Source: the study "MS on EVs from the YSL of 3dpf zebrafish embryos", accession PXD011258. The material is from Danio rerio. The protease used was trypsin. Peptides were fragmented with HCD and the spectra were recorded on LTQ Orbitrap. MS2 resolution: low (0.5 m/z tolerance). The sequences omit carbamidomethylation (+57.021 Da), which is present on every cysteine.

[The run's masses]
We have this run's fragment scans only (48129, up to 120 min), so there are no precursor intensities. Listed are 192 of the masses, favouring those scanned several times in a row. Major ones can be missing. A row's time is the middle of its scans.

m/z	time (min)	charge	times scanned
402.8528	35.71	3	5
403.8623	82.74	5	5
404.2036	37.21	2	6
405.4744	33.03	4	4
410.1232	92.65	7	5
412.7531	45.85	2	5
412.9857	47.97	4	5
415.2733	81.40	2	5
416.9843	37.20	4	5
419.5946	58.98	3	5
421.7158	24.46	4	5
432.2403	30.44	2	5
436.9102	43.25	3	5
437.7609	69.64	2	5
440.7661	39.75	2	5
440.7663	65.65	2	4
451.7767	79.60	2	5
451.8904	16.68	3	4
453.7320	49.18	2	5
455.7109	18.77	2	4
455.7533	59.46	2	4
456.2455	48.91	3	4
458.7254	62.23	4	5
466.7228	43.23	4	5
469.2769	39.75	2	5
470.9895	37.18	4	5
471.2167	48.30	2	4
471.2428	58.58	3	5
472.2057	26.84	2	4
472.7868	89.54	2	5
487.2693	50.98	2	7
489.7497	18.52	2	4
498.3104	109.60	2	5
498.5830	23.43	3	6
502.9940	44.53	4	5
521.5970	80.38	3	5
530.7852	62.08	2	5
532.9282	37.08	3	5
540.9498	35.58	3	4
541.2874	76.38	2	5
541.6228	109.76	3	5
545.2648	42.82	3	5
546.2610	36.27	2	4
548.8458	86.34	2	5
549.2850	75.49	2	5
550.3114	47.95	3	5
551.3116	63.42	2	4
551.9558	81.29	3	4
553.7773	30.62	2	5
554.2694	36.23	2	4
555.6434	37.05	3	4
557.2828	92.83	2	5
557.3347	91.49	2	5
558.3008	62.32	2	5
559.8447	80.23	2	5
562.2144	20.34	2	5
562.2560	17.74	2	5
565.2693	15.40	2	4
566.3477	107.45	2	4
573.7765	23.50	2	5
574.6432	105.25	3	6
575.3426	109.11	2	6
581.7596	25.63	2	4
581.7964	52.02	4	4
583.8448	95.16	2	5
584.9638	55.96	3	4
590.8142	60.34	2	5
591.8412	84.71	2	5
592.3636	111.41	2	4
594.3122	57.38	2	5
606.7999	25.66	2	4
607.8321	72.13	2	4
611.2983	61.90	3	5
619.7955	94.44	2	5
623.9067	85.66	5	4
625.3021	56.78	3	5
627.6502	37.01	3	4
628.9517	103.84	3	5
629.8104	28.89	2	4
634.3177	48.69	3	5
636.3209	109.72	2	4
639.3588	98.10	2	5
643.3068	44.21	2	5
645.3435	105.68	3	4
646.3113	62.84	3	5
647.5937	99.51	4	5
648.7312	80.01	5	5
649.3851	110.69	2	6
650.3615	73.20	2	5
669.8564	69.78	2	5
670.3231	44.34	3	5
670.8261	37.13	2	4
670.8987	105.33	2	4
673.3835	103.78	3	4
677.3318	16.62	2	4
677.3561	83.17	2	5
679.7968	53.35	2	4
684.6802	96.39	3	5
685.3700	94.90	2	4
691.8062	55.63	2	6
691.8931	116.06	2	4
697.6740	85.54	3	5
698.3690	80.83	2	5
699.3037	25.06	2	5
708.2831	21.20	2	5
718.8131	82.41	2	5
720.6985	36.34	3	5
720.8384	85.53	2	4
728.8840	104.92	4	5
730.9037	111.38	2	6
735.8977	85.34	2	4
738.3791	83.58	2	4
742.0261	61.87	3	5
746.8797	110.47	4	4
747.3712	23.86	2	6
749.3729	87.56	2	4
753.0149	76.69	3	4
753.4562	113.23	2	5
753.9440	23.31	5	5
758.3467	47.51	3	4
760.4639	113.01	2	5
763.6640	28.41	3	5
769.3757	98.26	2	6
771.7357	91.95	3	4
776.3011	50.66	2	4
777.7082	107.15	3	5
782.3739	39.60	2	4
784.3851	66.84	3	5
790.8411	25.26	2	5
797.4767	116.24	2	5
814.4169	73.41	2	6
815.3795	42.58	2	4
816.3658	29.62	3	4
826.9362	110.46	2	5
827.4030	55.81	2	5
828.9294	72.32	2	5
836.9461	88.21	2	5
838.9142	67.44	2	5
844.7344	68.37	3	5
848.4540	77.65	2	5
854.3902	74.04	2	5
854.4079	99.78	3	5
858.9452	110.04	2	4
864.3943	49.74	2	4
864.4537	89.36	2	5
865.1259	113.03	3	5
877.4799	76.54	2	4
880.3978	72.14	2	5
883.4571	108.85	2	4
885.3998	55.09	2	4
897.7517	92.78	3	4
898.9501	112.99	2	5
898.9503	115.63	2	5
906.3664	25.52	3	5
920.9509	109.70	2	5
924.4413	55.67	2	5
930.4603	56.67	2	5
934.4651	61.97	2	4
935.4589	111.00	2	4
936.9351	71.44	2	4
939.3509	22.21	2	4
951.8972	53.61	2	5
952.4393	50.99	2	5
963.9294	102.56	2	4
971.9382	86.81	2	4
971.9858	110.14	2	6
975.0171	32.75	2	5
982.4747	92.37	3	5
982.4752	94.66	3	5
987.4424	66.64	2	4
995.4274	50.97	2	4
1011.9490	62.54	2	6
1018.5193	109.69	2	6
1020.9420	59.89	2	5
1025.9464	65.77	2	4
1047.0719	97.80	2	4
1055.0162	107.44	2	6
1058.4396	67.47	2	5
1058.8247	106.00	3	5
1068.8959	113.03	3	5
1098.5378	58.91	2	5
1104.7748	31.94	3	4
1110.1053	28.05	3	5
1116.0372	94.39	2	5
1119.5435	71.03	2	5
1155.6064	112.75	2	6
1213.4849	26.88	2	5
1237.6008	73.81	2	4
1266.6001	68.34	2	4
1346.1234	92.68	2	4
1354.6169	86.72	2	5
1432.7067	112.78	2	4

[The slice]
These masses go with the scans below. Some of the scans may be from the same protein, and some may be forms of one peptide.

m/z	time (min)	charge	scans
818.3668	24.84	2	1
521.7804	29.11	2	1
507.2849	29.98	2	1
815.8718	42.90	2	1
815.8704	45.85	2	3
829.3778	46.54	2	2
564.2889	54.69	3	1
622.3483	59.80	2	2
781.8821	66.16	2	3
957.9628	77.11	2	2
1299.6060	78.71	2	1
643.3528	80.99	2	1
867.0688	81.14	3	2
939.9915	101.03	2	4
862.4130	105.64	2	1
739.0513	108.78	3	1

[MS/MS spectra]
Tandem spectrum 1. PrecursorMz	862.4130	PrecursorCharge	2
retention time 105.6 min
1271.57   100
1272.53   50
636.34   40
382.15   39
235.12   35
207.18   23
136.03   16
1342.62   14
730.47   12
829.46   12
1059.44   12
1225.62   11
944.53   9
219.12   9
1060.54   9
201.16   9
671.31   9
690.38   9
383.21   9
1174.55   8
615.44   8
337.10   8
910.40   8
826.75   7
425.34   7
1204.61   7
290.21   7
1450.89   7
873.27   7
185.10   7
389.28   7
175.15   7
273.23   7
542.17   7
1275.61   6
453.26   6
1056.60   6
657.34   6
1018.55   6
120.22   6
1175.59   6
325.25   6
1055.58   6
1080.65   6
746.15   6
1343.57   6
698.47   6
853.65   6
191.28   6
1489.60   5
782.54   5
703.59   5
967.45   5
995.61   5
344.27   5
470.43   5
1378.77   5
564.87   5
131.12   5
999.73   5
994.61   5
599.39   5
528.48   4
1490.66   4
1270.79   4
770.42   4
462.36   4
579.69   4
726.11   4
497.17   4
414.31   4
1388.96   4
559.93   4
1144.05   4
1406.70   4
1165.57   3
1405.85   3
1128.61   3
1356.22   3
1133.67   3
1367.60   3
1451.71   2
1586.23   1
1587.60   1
Fragment annotation:
175.15: y1
389.28: y3
615.44: y5
730.47: y6
829.46: y7
944.53: y8
1059.44: y9
1174.55: y10
1271.57: y11
636.34: y11++
1342.62: y12
1489.60: y13
235.12: b2
382.15: b3
453.26: b4
1204.61: b11-H2O
207.18: a2
383.21: b3 13C
1060.54: y9 13C
1175.59: y10 13C
1272.53: y11 13C
1343.57: y12 13C
1490.66: y13 13C
Ranking:
1) YAFAPDDDVDILS[Formyl]VR	fairly high, 85%
Source protein: Apolipoprotein Bb, tandem duplicate 1 isoform X1 (apobb.1, A0A8M2B7H0)

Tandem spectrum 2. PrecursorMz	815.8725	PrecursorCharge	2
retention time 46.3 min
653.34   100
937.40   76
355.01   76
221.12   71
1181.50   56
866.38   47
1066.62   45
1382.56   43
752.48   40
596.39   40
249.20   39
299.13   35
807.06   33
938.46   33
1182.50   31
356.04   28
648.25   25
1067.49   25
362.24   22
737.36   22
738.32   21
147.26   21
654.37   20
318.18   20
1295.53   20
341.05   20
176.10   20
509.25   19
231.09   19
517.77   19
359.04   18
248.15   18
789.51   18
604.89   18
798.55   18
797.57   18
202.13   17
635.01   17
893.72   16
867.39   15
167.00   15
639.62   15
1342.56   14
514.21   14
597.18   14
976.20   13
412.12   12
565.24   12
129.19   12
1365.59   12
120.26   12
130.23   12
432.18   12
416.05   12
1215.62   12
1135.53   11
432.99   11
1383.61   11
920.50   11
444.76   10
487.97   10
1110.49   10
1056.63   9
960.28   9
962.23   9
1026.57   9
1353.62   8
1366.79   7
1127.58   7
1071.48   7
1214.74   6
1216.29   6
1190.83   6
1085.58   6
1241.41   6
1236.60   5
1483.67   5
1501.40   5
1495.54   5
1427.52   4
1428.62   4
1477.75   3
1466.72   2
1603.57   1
Fragment annotation:
147.26: y1
248.15: y2
362.24: y3
509.25: y4
596.39: y5
653.34: y6
752.48: y7
866.38: y8
937.40: y9
1066.62: y10
1181.50: y11
1295.53: y12
648.25: y12++
1382.56: y13
1483.67: y14
249.20: b2
565.24: b5
129.19: y1-H2O
920.50: y9-NH3
318.18: b3-H2O
432.18: b4-H2O
960.28: b9-H2O
221.12: a2
737.36: a7
231.09: b2-H2O or y2-NH3
1365.59: b13-H2O or y13-NH3
807.06: p-H2O++
654.37: y6 13C
867.39: y8 13C
938.46: y9 13C
1067.49: y10 13C
1182.50: y11 13C
Ranking:
1) FTSNN[Deamidated]EANVGSFNTK	medium, 80%
2) FTSNNEAN[Deamidated]VGSFNTK	very low, 15%
Source protein: Apolipoprotein Bb, tandem duplicate 1 isoform X1 (apobb.1, A0A8M2B7H0)

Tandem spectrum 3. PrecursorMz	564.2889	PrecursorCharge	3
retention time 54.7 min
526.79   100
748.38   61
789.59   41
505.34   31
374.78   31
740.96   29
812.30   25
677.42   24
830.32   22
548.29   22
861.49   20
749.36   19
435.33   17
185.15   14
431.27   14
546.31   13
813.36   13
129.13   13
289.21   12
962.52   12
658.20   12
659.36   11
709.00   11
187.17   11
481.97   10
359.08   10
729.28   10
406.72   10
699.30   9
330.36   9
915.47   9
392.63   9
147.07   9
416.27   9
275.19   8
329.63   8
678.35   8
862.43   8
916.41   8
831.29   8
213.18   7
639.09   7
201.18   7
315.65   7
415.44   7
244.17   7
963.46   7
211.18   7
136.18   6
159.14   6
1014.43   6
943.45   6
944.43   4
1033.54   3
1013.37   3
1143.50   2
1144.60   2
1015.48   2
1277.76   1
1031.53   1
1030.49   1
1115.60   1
Fragment annotation:
147.07: y1
275.19: y2
435.33: y3
548.29: y4
677.42: y5
748.38: y6
374.78: y6++
861.49: y7
431.27: y7++
962.52: y8
481.97: y8++
1033.54: y9
639.09: y11++
740.96: y13++
789.59: y14++
526.79: y14+++
211.18: b2
658.20: b6
329.63: b6++
729.28: b7
830.32: b8
943.45: b9
1014.43: b10
1143.50: b11
709.00: b13++
129.13: y1-H2O
812.30: b8-H2O
406.72: b8-H2O++
678.35: y5 13C
749.36: y6 13C
813.36: b8-H2O 13C
831.29: b8 13C
862.43: y7 13C
944.43: b9 13C
963.46: y8 13C
1015.48: b10 13C
Ranking:
1) LPGM[Oxidation]NEATLAEICKK	high, 99%
Source protein: Apolipoprotein Bb, tandem duplicate 1 isoform X1 (apobb.1, A0A8M2B7H0)

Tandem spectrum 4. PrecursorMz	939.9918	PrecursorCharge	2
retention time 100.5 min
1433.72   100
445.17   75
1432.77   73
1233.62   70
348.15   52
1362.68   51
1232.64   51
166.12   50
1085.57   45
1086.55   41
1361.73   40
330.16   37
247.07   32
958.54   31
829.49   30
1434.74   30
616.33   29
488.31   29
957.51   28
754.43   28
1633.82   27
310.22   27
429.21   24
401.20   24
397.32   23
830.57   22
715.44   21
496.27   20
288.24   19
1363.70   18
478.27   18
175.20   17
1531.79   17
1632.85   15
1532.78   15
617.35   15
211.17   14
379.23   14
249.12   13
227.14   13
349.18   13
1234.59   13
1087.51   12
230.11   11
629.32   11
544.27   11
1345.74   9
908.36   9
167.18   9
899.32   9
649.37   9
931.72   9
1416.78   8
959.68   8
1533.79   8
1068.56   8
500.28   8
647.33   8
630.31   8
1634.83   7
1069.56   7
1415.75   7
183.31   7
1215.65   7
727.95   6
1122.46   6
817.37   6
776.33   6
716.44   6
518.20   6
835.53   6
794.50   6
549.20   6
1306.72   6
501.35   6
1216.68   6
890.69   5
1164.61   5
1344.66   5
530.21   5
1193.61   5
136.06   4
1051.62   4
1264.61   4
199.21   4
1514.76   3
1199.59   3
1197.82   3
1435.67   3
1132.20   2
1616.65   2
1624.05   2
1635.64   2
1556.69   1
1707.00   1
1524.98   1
Fragment annotation:
175.20: y1
288.24: y2
401.20: y3
488.31: y4
616.33: y5
715.44: y6
829.49: y7
957.51: y8
1085.57: y9
1232.64: y10
1361.73: y11
1432.77: y12
1531.79: y13
1632.85: y14
817.37: y14++
890.69: y15++
247.07: b2
348.15: b3
518.20: b5
647.33: b6
794.50: b7
1164.61: b10
1068.56: y9-NH3
1215.65: y10-NH3
1344.66: y11-NH3
1415.75: y12-NH3
1514.76: y13-NH3
330.16: b3-H2O
429.21: b4-H2O
500.28: b5-H2O
629.32: b6-H2O
776.33: b7-H2O
617.35: y5 13C
716.44: y6 13C
1216.68: y10-NH3 13C
1532.78: y13 13C
Ranking:
1) VM[Oxidation]TVAEFQQNVQSILR	high, 99%
Source protein: Apolipoprotein Bb, tandem duplicate 1 isoform X1 (apobb.1, A0A8M2B7H0)

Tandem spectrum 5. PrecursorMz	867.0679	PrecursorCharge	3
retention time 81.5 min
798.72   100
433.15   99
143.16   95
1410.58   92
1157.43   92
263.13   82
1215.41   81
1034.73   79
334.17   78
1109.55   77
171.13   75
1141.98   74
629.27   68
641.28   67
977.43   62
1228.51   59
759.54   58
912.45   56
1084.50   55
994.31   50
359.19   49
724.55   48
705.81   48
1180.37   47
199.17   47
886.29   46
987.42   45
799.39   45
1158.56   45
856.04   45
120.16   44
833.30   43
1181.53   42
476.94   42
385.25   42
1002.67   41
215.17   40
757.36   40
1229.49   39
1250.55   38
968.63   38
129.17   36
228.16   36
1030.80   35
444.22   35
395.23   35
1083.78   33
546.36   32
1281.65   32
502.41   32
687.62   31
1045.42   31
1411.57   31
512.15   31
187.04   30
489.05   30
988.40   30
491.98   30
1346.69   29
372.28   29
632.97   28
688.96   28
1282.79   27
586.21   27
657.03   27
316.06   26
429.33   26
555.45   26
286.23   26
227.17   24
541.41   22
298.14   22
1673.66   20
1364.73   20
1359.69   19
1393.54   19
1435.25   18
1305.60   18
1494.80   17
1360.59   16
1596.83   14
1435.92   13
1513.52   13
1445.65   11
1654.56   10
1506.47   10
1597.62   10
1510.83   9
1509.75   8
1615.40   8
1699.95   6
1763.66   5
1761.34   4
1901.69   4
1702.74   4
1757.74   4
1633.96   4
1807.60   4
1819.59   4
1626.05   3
Fragment annotation:
395.23: y3
629.27: y5
994.31: y8
1109.55: y9
555.45: y9++
1180.37: y10
1281.65: y11
641.28: y11++
1410.58: y12
705.81: y12++
1509.75: y13
1596.83: y14
798.72: y14++
912.45: y16++
1034.73: y18++
1083.78: y19++
1141.98: y20++
1215.41: y21++
1250.55: y22++
171.13: b2
433.15: b4
1393.54: y12-NH3
586.21: b11-H2O++
143.16: a2
120.16: Imm-F
1181.53: y10 13C
1282.79: y11 13C
1411.57: y12 13C
1510.83: y13 13C
Ranking:
1) VAFDVDENLSVETAN[Deamidated]EHVYATM[Oxidation]K	high, 98%
Source protein: Apolipoprotein Bb, tandem duplicate 1 isoform X1 (apobb.1, A0A8M2B7H0)

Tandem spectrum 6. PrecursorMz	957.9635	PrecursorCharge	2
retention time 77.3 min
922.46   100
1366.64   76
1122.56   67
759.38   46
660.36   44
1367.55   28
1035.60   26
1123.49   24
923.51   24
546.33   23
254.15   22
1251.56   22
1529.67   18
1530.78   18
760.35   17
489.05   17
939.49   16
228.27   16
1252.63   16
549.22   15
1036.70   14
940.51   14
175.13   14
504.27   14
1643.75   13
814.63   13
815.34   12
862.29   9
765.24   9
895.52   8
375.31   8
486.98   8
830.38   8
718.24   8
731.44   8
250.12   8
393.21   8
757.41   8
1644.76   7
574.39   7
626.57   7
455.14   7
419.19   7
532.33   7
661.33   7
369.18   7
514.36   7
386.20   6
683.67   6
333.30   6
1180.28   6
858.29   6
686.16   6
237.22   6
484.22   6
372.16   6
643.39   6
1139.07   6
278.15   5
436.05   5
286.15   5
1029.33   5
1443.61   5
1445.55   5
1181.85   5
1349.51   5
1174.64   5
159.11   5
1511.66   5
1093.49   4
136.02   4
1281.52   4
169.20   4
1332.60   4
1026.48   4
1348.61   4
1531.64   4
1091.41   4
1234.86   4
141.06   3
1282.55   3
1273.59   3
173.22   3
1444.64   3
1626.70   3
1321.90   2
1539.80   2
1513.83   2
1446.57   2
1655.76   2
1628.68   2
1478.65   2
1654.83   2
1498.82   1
Fragment annotation:
175.13: y1
375.31: y3
546.33: y5
660.36: y6
759.38: y7
922.46: y8
1035.60: y9
1122.56: y10
1251.56: y11
1366.64: y12
1529.67: y13
1643.75: y14
159.11: b2
386.20: b4
549.22: b5
643.39: y6-NH3
1348.61: y12-H2O
1511.66: y13-H2O
1626.70: y14-NH3
141.06: b2-H2O
254.15: b3-H2O
369.18: b4-NH3
532.33: b5-NH3
862.29: b8-H2O
765.24: a7 or y13++
136.02: Imm-Y
661.33: y6 13C
760.35: y7 13C
923.51: y8 13C
1036.70: y9 13C
1123.49: y10 13C
1252.63: y11 13C
1367.55: y12 13C
1530.78: y13 13C
1644.76: y14 13C
Ranking:
1) GTLNYDESLYVNGNSLR	high, 99%
Source protein: Apolipoprotein Bb, tandem duplicate 1 isoform X1 (apobb.1, A0A8M2B7H0)

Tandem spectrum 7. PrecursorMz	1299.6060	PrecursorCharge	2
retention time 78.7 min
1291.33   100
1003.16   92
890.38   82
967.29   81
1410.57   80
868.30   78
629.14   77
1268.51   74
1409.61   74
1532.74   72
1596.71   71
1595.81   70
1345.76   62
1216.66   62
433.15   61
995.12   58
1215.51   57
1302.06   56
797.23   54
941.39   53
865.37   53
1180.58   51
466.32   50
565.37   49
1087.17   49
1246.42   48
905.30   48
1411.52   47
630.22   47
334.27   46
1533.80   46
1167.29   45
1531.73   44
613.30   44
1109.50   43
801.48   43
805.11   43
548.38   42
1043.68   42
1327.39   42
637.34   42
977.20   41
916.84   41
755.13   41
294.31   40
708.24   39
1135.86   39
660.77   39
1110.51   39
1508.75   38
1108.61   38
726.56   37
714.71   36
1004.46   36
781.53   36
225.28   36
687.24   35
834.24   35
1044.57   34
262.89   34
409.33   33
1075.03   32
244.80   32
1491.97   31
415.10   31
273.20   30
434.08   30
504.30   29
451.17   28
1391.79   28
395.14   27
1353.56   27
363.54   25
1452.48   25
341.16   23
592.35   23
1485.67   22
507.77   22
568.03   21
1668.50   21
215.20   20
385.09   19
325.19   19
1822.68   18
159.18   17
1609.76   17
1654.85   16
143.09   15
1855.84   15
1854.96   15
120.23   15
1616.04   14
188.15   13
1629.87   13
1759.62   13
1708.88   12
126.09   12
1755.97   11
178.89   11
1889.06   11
Against scan 5, the neutral mass is about 0.98 Da lighter. The peaks in common include that scan's b4, y3 and y5.
Fragment annotation:
294.31: y2
395.14: y3
466.32: y4
629.14: y5
865.37: y7
1108.61: y9
1409.61: y12
1508.75: y13
755.13: y13++
1595.81: y14
1708.88: y15
1822.68: y16
433.15: b4
890.38: b8
415.10: b4-H2O
143.09: a2
504.30: a5
120.23: Imm-F
1410.57: y12 13C
1596.71: y14 13C
Ranking:
1) VAFDVDENLSVETANEHVYATM[Oxidation]K	high, 99%
Source protein: Apolipoprotein Bb, tandem duplicate 1 isoform X1 (apobb.1, A0A8M2B7H0)

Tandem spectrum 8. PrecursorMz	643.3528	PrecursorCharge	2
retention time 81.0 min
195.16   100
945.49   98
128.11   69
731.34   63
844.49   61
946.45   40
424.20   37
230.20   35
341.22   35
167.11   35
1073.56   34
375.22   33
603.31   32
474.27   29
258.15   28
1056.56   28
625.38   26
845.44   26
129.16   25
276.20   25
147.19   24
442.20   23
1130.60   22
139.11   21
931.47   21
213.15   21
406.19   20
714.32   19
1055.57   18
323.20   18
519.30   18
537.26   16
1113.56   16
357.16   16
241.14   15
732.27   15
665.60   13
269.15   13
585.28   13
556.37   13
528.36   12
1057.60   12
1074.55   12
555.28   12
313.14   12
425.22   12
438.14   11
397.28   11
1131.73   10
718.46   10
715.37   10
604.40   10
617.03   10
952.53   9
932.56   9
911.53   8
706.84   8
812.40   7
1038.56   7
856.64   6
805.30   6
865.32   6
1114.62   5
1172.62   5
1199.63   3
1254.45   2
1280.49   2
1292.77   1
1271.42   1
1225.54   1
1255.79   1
Fragment annotation:
147.19: y1
276.20: y2
375.22: y3
474.27: y4
603.31: y5
731.34: y6
844.49: y7
945.49: y8
1073.56: y9
1130.60: y10
213.15: b2
341.22: b3
442.20: b4
555.28: b5
812.40: b7
911.53: b8
258.15: y2-H2O
585.28: y5-H2O
714.32: y6-NH3
1055.57: y9-H2O
1056.56: y9-NH3
1113.56: y10-NH3
195.16: b2-H2O
323.20: b3-H2O
424.20: b4-H2O
128.11: a1
313.14: a3
357.16: y3-H2O or y6-H2O++
537.26: b5-H2O or y9++
604.40: y5 13C
715.37: y6-NH3 13C
732.27: y6 13C
845.44: y7 13C
946.45: y8 13C
1057.60: y9-NH3 13C
1074.55: y9 13C
1114.62: y10-NH3 13C
1131.73: y10 13C
Ranking:
1) [Acetyl]-LGQTLQEVVEK	fairly high, 85%
Source protein: Apolipoprotein Bb, tandem duplicate 1 isoform X1 (apobb.1, A0A8M2B7H0)

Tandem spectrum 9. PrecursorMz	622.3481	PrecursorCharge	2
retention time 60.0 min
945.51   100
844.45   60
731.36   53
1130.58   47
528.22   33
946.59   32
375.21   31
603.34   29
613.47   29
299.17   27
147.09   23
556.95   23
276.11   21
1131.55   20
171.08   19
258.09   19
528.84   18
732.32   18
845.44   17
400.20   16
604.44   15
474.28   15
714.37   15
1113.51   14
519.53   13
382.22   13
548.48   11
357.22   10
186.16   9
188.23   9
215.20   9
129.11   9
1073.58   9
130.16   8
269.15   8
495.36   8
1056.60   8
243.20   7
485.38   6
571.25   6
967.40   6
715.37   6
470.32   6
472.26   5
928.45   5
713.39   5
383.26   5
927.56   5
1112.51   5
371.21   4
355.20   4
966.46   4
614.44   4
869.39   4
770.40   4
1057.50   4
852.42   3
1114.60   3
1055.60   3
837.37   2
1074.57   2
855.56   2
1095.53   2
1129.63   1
Relative to scan 8, this peptide measures about 42.01 Da lighter. Recurring here: that scan's y3, y4, y5, y6, y7, y8, y9 and y10. Shifted by that mass: scan 8's b2 to 171.08, b3 to 299.17, b4 to 400.20, b7 to 770.40, b8 to 869.39.
Fragment annotation:
147.09: y1
276.11: y2
375.21: y3
474.28: y4
603.34: y5
731.36: y6
844.45: y7
945.51: y8
1073.58: y9
1130.58: y10
171.08: b2
299.17: b3
400.20: b4
770.40: b7
869.39: b8
129.11: y1-H2O
258.09: y2-H2O
713.39: y6-H2O
714.37: y6-NH3
927.56: y8-H2O
928.45: y8-NH3
1055.60: y9-H2O
1056.60: y9-NH3
528.22: y9-H2O++
1112.51: y10-H2O
1113.51: y10-NH3
556.95: y10-H2O++
382.22: b4-H2O
495.36: b5-H2O
852.42: b8-NH3
485.38: a5
357.22: y3-H2O or y6-H2O++
613.47: p-H2O++
604.44: y5 13C
715.37: y6-NH3 13C
732.32: y6 13C
845.44: y7 13C
946.59: y8 13C
1057.50: y9-NH3 13C
1074.57: y9 13C
1114.60: y10-NH3 13C
1131.55: y10 13C
Ranking:
1) LGQTLQEVVEK	high, 99%
Source protein: Apolipoprotein Bb, tandem duplicate 1 isoform X1 (apobb.1, A0A8M2B7H0)

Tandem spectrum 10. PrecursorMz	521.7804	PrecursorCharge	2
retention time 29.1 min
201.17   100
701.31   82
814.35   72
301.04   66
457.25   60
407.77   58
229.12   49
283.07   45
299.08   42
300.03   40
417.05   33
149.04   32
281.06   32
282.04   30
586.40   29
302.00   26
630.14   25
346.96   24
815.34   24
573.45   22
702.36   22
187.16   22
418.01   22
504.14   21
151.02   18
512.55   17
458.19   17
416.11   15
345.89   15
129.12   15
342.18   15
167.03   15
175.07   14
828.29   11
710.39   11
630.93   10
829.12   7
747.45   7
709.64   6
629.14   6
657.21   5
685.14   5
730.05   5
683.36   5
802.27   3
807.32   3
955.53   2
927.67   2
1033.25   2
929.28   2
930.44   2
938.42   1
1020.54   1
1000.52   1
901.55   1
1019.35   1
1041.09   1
Fragment annotation:
175.07: y1
457.25: y4
701.31: y6
814.35: y7
407.77: y7++
229.12: b2
342.18: b3
201.17: a2
586.40: y5 or b5
512.55: p-H2O++
458.19: y4 13C
702.36: y6 13C
815.34: y7 13C
Ranking:
1) DIIDEPGKR	high, 99%
Source protein: Ryanodine receptor 1 (ryr1b, A0A8M6YTI2)

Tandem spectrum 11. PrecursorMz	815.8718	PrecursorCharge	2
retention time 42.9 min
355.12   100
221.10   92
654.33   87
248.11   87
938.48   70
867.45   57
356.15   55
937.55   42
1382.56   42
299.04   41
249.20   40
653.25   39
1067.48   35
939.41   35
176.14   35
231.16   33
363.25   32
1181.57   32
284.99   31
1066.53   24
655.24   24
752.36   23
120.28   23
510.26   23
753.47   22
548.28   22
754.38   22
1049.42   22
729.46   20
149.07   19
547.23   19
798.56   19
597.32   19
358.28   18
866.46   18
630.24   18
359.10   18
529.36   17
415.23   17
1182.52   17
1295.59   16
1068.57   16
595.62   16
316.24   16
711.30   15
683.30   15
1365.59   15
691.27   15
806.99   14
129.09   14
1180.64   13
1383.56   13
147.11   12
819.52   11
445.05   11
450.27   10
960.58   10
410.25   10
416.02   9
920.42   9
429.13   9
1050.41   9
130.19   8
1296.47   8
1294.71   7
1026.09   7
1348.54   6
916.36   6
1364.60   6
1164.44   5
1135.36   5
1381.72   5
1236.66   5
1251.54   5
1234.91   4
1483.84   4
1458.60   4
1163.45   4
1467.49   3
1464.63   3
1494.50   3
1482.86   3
Fragment annotation:
147.11: y1
248.11: y2
363.25: y3
510.26: y4
597.32: y5
654.33: y6
867.45: y8
938.48: y9
1067.48: y10
1181.57: y11
1295.59: y12
1382.56: y13
1483.84: y14
450.27: b4
129.09: y1-H2O
920.42: y9-H2O
1049.42: y10-H2O
1163.45: y11-H2O
1164.44: y11-NH3
1364.60: y13-H2O
231.16: b2-H2O
547.23: b5-NH3
1251.54: b12-NH3
1467.49: b14-NH3
221.10: a2
1365.59: b13-H2O or y13-NH3
806.99: p-H2O++
655.24: y6 13C
939.41: y9 13C
1050.41: y10-H2O 13C
1068.57: y10 13C
1182.52: y11 13C
1296.47: y12 13C
Ranking:
1) FTSNNEANVGSFN[Deamidated]TK	high, 99%
Source protein: Apolipoprotein Bb, tandem duplicate 1 isoform X1 (apobb.1, A0A8M2B7H0)

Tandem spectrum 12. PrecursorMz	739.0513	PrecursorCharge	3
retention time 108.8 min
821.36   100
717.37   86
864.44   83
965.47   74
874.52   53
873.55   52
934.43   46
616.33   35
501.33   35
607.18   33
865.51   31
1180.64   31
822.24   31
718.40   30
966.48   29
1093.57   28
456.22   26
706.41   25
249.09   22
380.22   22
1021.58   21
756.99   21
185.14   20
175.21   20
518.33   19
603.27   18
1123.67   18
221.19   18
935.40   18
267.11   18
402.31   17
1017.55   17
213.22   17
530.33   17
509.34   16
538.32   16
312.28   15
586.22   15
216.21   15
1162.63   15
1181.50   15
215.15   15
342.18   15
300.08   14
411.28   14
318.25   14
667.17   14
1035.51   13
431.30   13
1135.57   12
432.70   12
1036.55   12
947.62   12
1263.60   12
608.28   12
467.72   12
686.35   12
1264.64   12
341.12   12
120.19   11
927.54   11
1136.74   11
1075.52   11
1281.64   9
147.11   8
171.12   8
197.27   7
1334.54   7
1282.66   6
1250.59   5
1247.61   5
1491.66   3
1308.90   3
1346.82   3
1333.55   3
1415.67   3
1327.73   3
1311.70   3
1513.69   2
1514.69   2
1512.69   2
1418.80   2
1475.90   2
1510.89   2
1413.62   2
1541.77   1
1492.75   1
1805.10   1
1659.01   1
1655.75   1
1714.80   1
Fragment annotation:
175.21: y1
402.31: y3
501.33: y4
616.33: y5
717.37: y6
864.44: y7
432.70: y7++
965.47: y8
1093.57: y9
1180.64: y10
1281.64: y11
267.11: b2
380.22: b3
607.18: b5
706.41: b6
821.36: b7
411.28: b7++
934.43: b8
467.72: b8++
1035.51: b9
518.33: b9++
1250.59: b11
1714.80: b15
1075.52: y9-H2O
538.32: y9-H2O++
1263.60: y11-H2O
1491.66: y13-H2O
249.09: b2-H2O
1017.55: b9-H2O
509.34: b9-H2O++
1333.55: b12-H2O
120.19: Imm-F
608.28: b5 13C
718.40: y6 13C
822.24: b7 13C
865.51: y7 13C
935.40: b8 13C
966.48: y8 13C
1181.50: y10 13C
1264.64: y11-H2O 13C
1282.66: y11 13C
1492.75: y13-H2O 13C
Ranking:
1) [Acetyl]-SHILNVDITSQTFTDVNLR	low, 45%
Source protein: Apolipoprotein Bb, tandem duplicate 1 isoform X1 (apobb.1, A0A8M2B7H0), if the peptide is right

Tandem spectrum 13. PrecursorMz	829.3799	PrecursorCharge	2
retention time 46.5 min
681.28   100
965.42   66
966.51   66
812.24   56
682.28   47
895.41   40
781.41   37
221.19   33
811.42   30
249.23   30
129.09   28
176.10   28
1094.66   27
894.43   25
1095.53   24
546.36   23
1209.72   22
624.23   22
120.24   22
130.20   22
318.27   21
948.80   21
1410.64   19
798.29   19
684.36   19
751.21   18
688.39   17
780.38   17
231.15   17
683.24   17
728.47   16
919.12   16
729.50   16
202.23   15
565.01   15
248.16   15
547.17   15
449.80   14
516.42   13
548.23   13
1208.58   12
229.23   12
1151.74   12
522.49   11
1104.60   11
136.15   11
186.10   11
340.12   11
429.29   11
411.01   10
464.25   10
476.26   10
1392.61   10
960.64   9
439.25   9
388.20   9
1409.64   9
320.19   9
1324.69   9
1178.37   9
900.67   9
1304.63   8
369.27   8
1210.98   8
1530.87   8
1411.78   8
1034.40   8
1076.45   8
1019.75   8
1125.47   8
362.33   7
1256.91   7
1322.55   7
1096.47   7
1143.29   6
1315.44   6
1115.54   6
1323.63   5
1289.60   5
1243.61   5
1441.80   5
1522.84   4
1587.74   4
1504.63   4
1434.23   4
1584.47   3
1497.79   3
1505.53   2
Compared with scan 11, the neutral mass is about 27.02 Da heavier. The peaks in common include that scan's y2. Moved by the same mass: scan 11's y5 to 624.23, y6 to 681.28, y8 to 894.43, y9 to 965.42, y10 to 1094.66.
Fragment annotation:
248.16: y2
362.33: y3
624.23: y5
681.28: y6
780.38: y7
894.43: y8
965.42: y9
1094.66: y10
1208.58: y11
1322.55: y12
1409.64: y13
249.23: b2
1034.40: b10
1410.64: b13
129.09: y1-H2O
1076.45: y10-H2O
1304.63: y12-H2O
318.27: b3-H2O
546.36: b5-H2O
221.19: a2
231.15: b2-H2O or y2-NH3
1392.61: b13-H2O or y13-NH3
682.28: y6 13C
1095.53: y10 13C
1323.63: y12 13C
1411.78: b13 13C
Ranking:
1) FTSNNEANVGS[Formyl]FNTK	fairly high, 85%
Source protein: Apolipoprotein Bb, tandem duplicate 1 isoform X1 (apobb.1, A0A8M2B7H0)

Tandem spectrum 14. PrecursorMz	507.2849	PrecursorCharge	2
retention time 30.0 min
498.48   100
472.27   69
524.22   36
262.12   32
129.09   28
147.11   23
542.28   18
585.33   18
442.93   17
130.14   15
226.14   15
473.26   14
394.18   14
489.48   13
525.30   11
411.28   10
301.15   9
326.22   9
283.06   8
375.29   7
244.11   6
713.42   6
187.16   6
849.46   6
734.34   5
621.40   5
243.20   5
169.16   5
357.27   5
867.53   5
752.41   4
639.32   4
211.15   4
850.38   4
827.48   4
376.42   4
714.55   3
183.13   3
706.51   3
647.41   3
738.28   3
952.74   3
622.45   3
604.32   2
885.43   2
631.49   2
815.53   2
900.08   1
Fragment annotation:
147.11: y1
244.11: y2
472.27: y4
585.33: y5
713.42: y6
357.27: y6++
301.15: b3
542.28: b5
867.53: b8
129.09: y1-H2O
226.14: y2-H2O
283.06: b3-H2O
411.28: b4-H2O
524.22: b5-H2O
752.41: b7-H2O
849.46: b8-H2O
498.48: p-H2O++
473.26: y4 13C
714.55: y6 13C
Ranking:
1) DNAKIIDPK	medium, 80%
Source protein: glutathione transferase (gstt1b, Q6PH41), if the peptide is right

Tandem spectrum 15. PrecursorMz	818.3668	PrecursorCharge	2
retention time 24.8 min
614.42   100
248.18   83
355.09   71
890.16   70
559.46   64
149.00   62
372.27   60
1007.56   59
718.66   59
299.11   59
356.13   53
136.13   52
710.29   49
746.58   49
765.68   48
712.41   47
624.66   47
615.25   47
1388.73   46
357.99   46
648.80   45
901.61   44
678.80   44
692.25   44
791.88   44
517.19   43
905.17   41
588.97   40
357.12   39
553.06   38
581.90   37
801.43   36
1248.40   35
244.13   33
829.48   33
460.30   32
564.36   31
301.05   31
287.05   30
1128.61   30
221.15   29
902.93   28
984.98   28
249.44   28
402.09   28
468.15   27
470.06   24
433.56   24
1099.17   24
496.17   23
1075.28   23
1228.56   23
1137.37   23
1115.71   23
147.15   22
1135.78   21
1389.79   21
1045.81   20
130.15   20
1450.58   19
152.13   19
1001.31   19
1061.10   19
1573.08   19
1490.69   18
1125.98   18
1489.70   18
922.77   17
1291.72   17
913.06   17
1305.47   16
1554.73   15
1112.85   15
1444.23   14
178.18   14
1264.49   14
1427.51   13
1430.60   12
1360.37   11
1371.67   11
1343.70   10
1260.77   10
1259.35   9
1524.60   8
Fragment annotation:
147.15: y1
248.18: y2
1007.56: y8
1135.78: y9
1264.49: y10
244.13: b2
372.27: b3
1128.61: b9
1388.73: b11
1489.70: b12
130.15: y1-NH3
1371.67: b11-NH3
1389.79: b11 13C
1490.69: b12 13C
Ranking:
1) DQQEQVREDMETK	medium, 80%
Source protein: Ryanodine receptor 1 (ryr1b, A0A8M6YTI2), if the peptide is right

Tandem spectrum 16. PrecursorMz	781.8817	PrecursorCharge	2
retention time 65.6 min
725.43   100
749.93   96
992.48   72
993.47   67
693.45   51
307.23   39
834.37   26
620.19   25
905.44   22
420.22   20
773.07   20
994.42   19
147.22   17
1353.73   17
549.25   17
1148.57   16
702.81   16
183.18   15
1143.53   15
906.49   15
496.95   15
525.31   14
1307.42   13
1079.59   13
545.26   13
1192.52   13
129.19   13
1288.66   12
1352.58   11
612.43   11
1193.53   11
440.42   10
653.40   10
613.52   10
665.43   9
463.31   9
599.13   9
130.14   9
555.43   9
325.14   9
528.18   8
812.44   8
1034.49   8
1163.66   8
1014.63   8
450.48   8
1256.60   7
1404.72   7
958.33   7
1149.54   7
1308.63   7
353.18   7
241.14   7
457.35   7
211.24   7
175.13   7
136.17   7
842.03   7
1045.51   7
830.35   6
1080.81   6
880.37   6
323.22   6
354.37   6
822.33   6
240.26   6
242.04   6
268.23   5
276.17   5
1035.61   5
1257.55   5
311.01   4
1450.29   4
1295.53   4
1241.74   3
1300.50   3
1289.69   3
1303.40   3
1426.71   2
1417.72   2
Compared with scan 3, the neutral mass is about 128.10 Da lighter. The peaks in common include scan 3's b2, b8, b10, b11 and y1. Shifted by that mass: that scan's y3 to 307.23 (y2 here), y4 to 420.22 (y3 here), y5 to 549.25 (y4 here), y6 to 620.19 (y5 here), y8 to 834.37 (y7 here).
Fragment annotation:
147.22: y1
307.23: y2
420.22: y3
549.25: y4
620.19: y5
834.37: y7
905.44: y8
1034.49: y9
1148.57: y10
1295.53: y11
1352.58: y12
725.43: y13++
211.24: b2
268.23: b3
830.35: b8
1014.63: b10
1143.53: b11
1256.60: b12
129.19: y1-H2O
812.44: b8-H2O
183.18: a2
240.26: a3
773.07: p-H2O++
906.49: y8 13C
1035.61: y9 13C
1149.54: y10 13C
1257.55: b12 13C
Ranking:
1) LPGM[Oxidation]NEATLAEICK	high, 99%
Source protein: Apolipoprotein Bb, tandem duplicate 1 isoform X1 (apobb.1, A0A8M2B7H0)

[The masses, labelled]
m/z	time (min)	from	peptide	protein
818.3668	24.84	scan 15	DQQEQVREDMETK (uncertain)	ryr1b, if the peptide is right
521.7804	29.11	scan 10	DIIDEPGKR	ryr1b
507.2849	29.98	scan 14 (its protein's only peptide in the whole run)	DNAKIIDPK (uncertain)	gstt1b, if the peptide is right (rests on one peptide)
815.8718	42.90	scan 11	FTSNNEANVGSFN[Deamidated]TK	apobb.1
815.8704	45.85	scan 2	FTSNN[Deamidated]EANVGSFNTK (site uncertain)	apobb.1
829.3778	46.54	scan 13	FTSNNEANVGS[Formyl]FNTK	apobb.1
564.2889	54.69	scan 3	LPGM[Oxidation]NEATLAEICKK	apobb.1
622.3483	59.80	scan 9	LGQTLQEVVEK	apobb.1
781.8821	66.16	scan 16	LPGM[Oxidation]NEATLAEICK	apobb.1
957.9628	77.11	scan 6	GTLNYDESLYVNGNSLR	apobb.1
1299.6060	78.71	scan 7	VAFDVDENLSVETANEHVYATM[Oxidation]K	apobb.1
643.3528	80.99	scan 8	[Acetyl]-LGQTLQEVVEK	apobb.1
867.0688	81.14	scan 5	VAFDVDENLSVETAN[Deamidated]EHVYATM[Oxidation]K	apobb.1
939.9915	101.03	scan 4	VM[Oxidation]TVAEFQQNVQSILR	apobb.1
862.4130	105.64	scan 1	YAFAPDDDVDILS[Formyl]VR	apobb.1
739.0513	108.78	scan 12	[Acetyl]-SHILNVDITSQTFTDVNLR (only a guess)	apobb.1, if the peptide is right

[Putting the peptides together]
- Scans 1, 2, 3, 4, 5, 6, 7, 8, 9, 11, 13 and 16: 8 peptides of Apolipoprotein Bb, tandem duplicate 1 isoform X1 (apobb.1, A0A8M2B7H0). These scans cover residues 3171-3187, 3205-3242, 3436-3450, 3561-3575, 3614-3629 and 3652-3662 of its 3739 residues. Scan 12 may belong here too.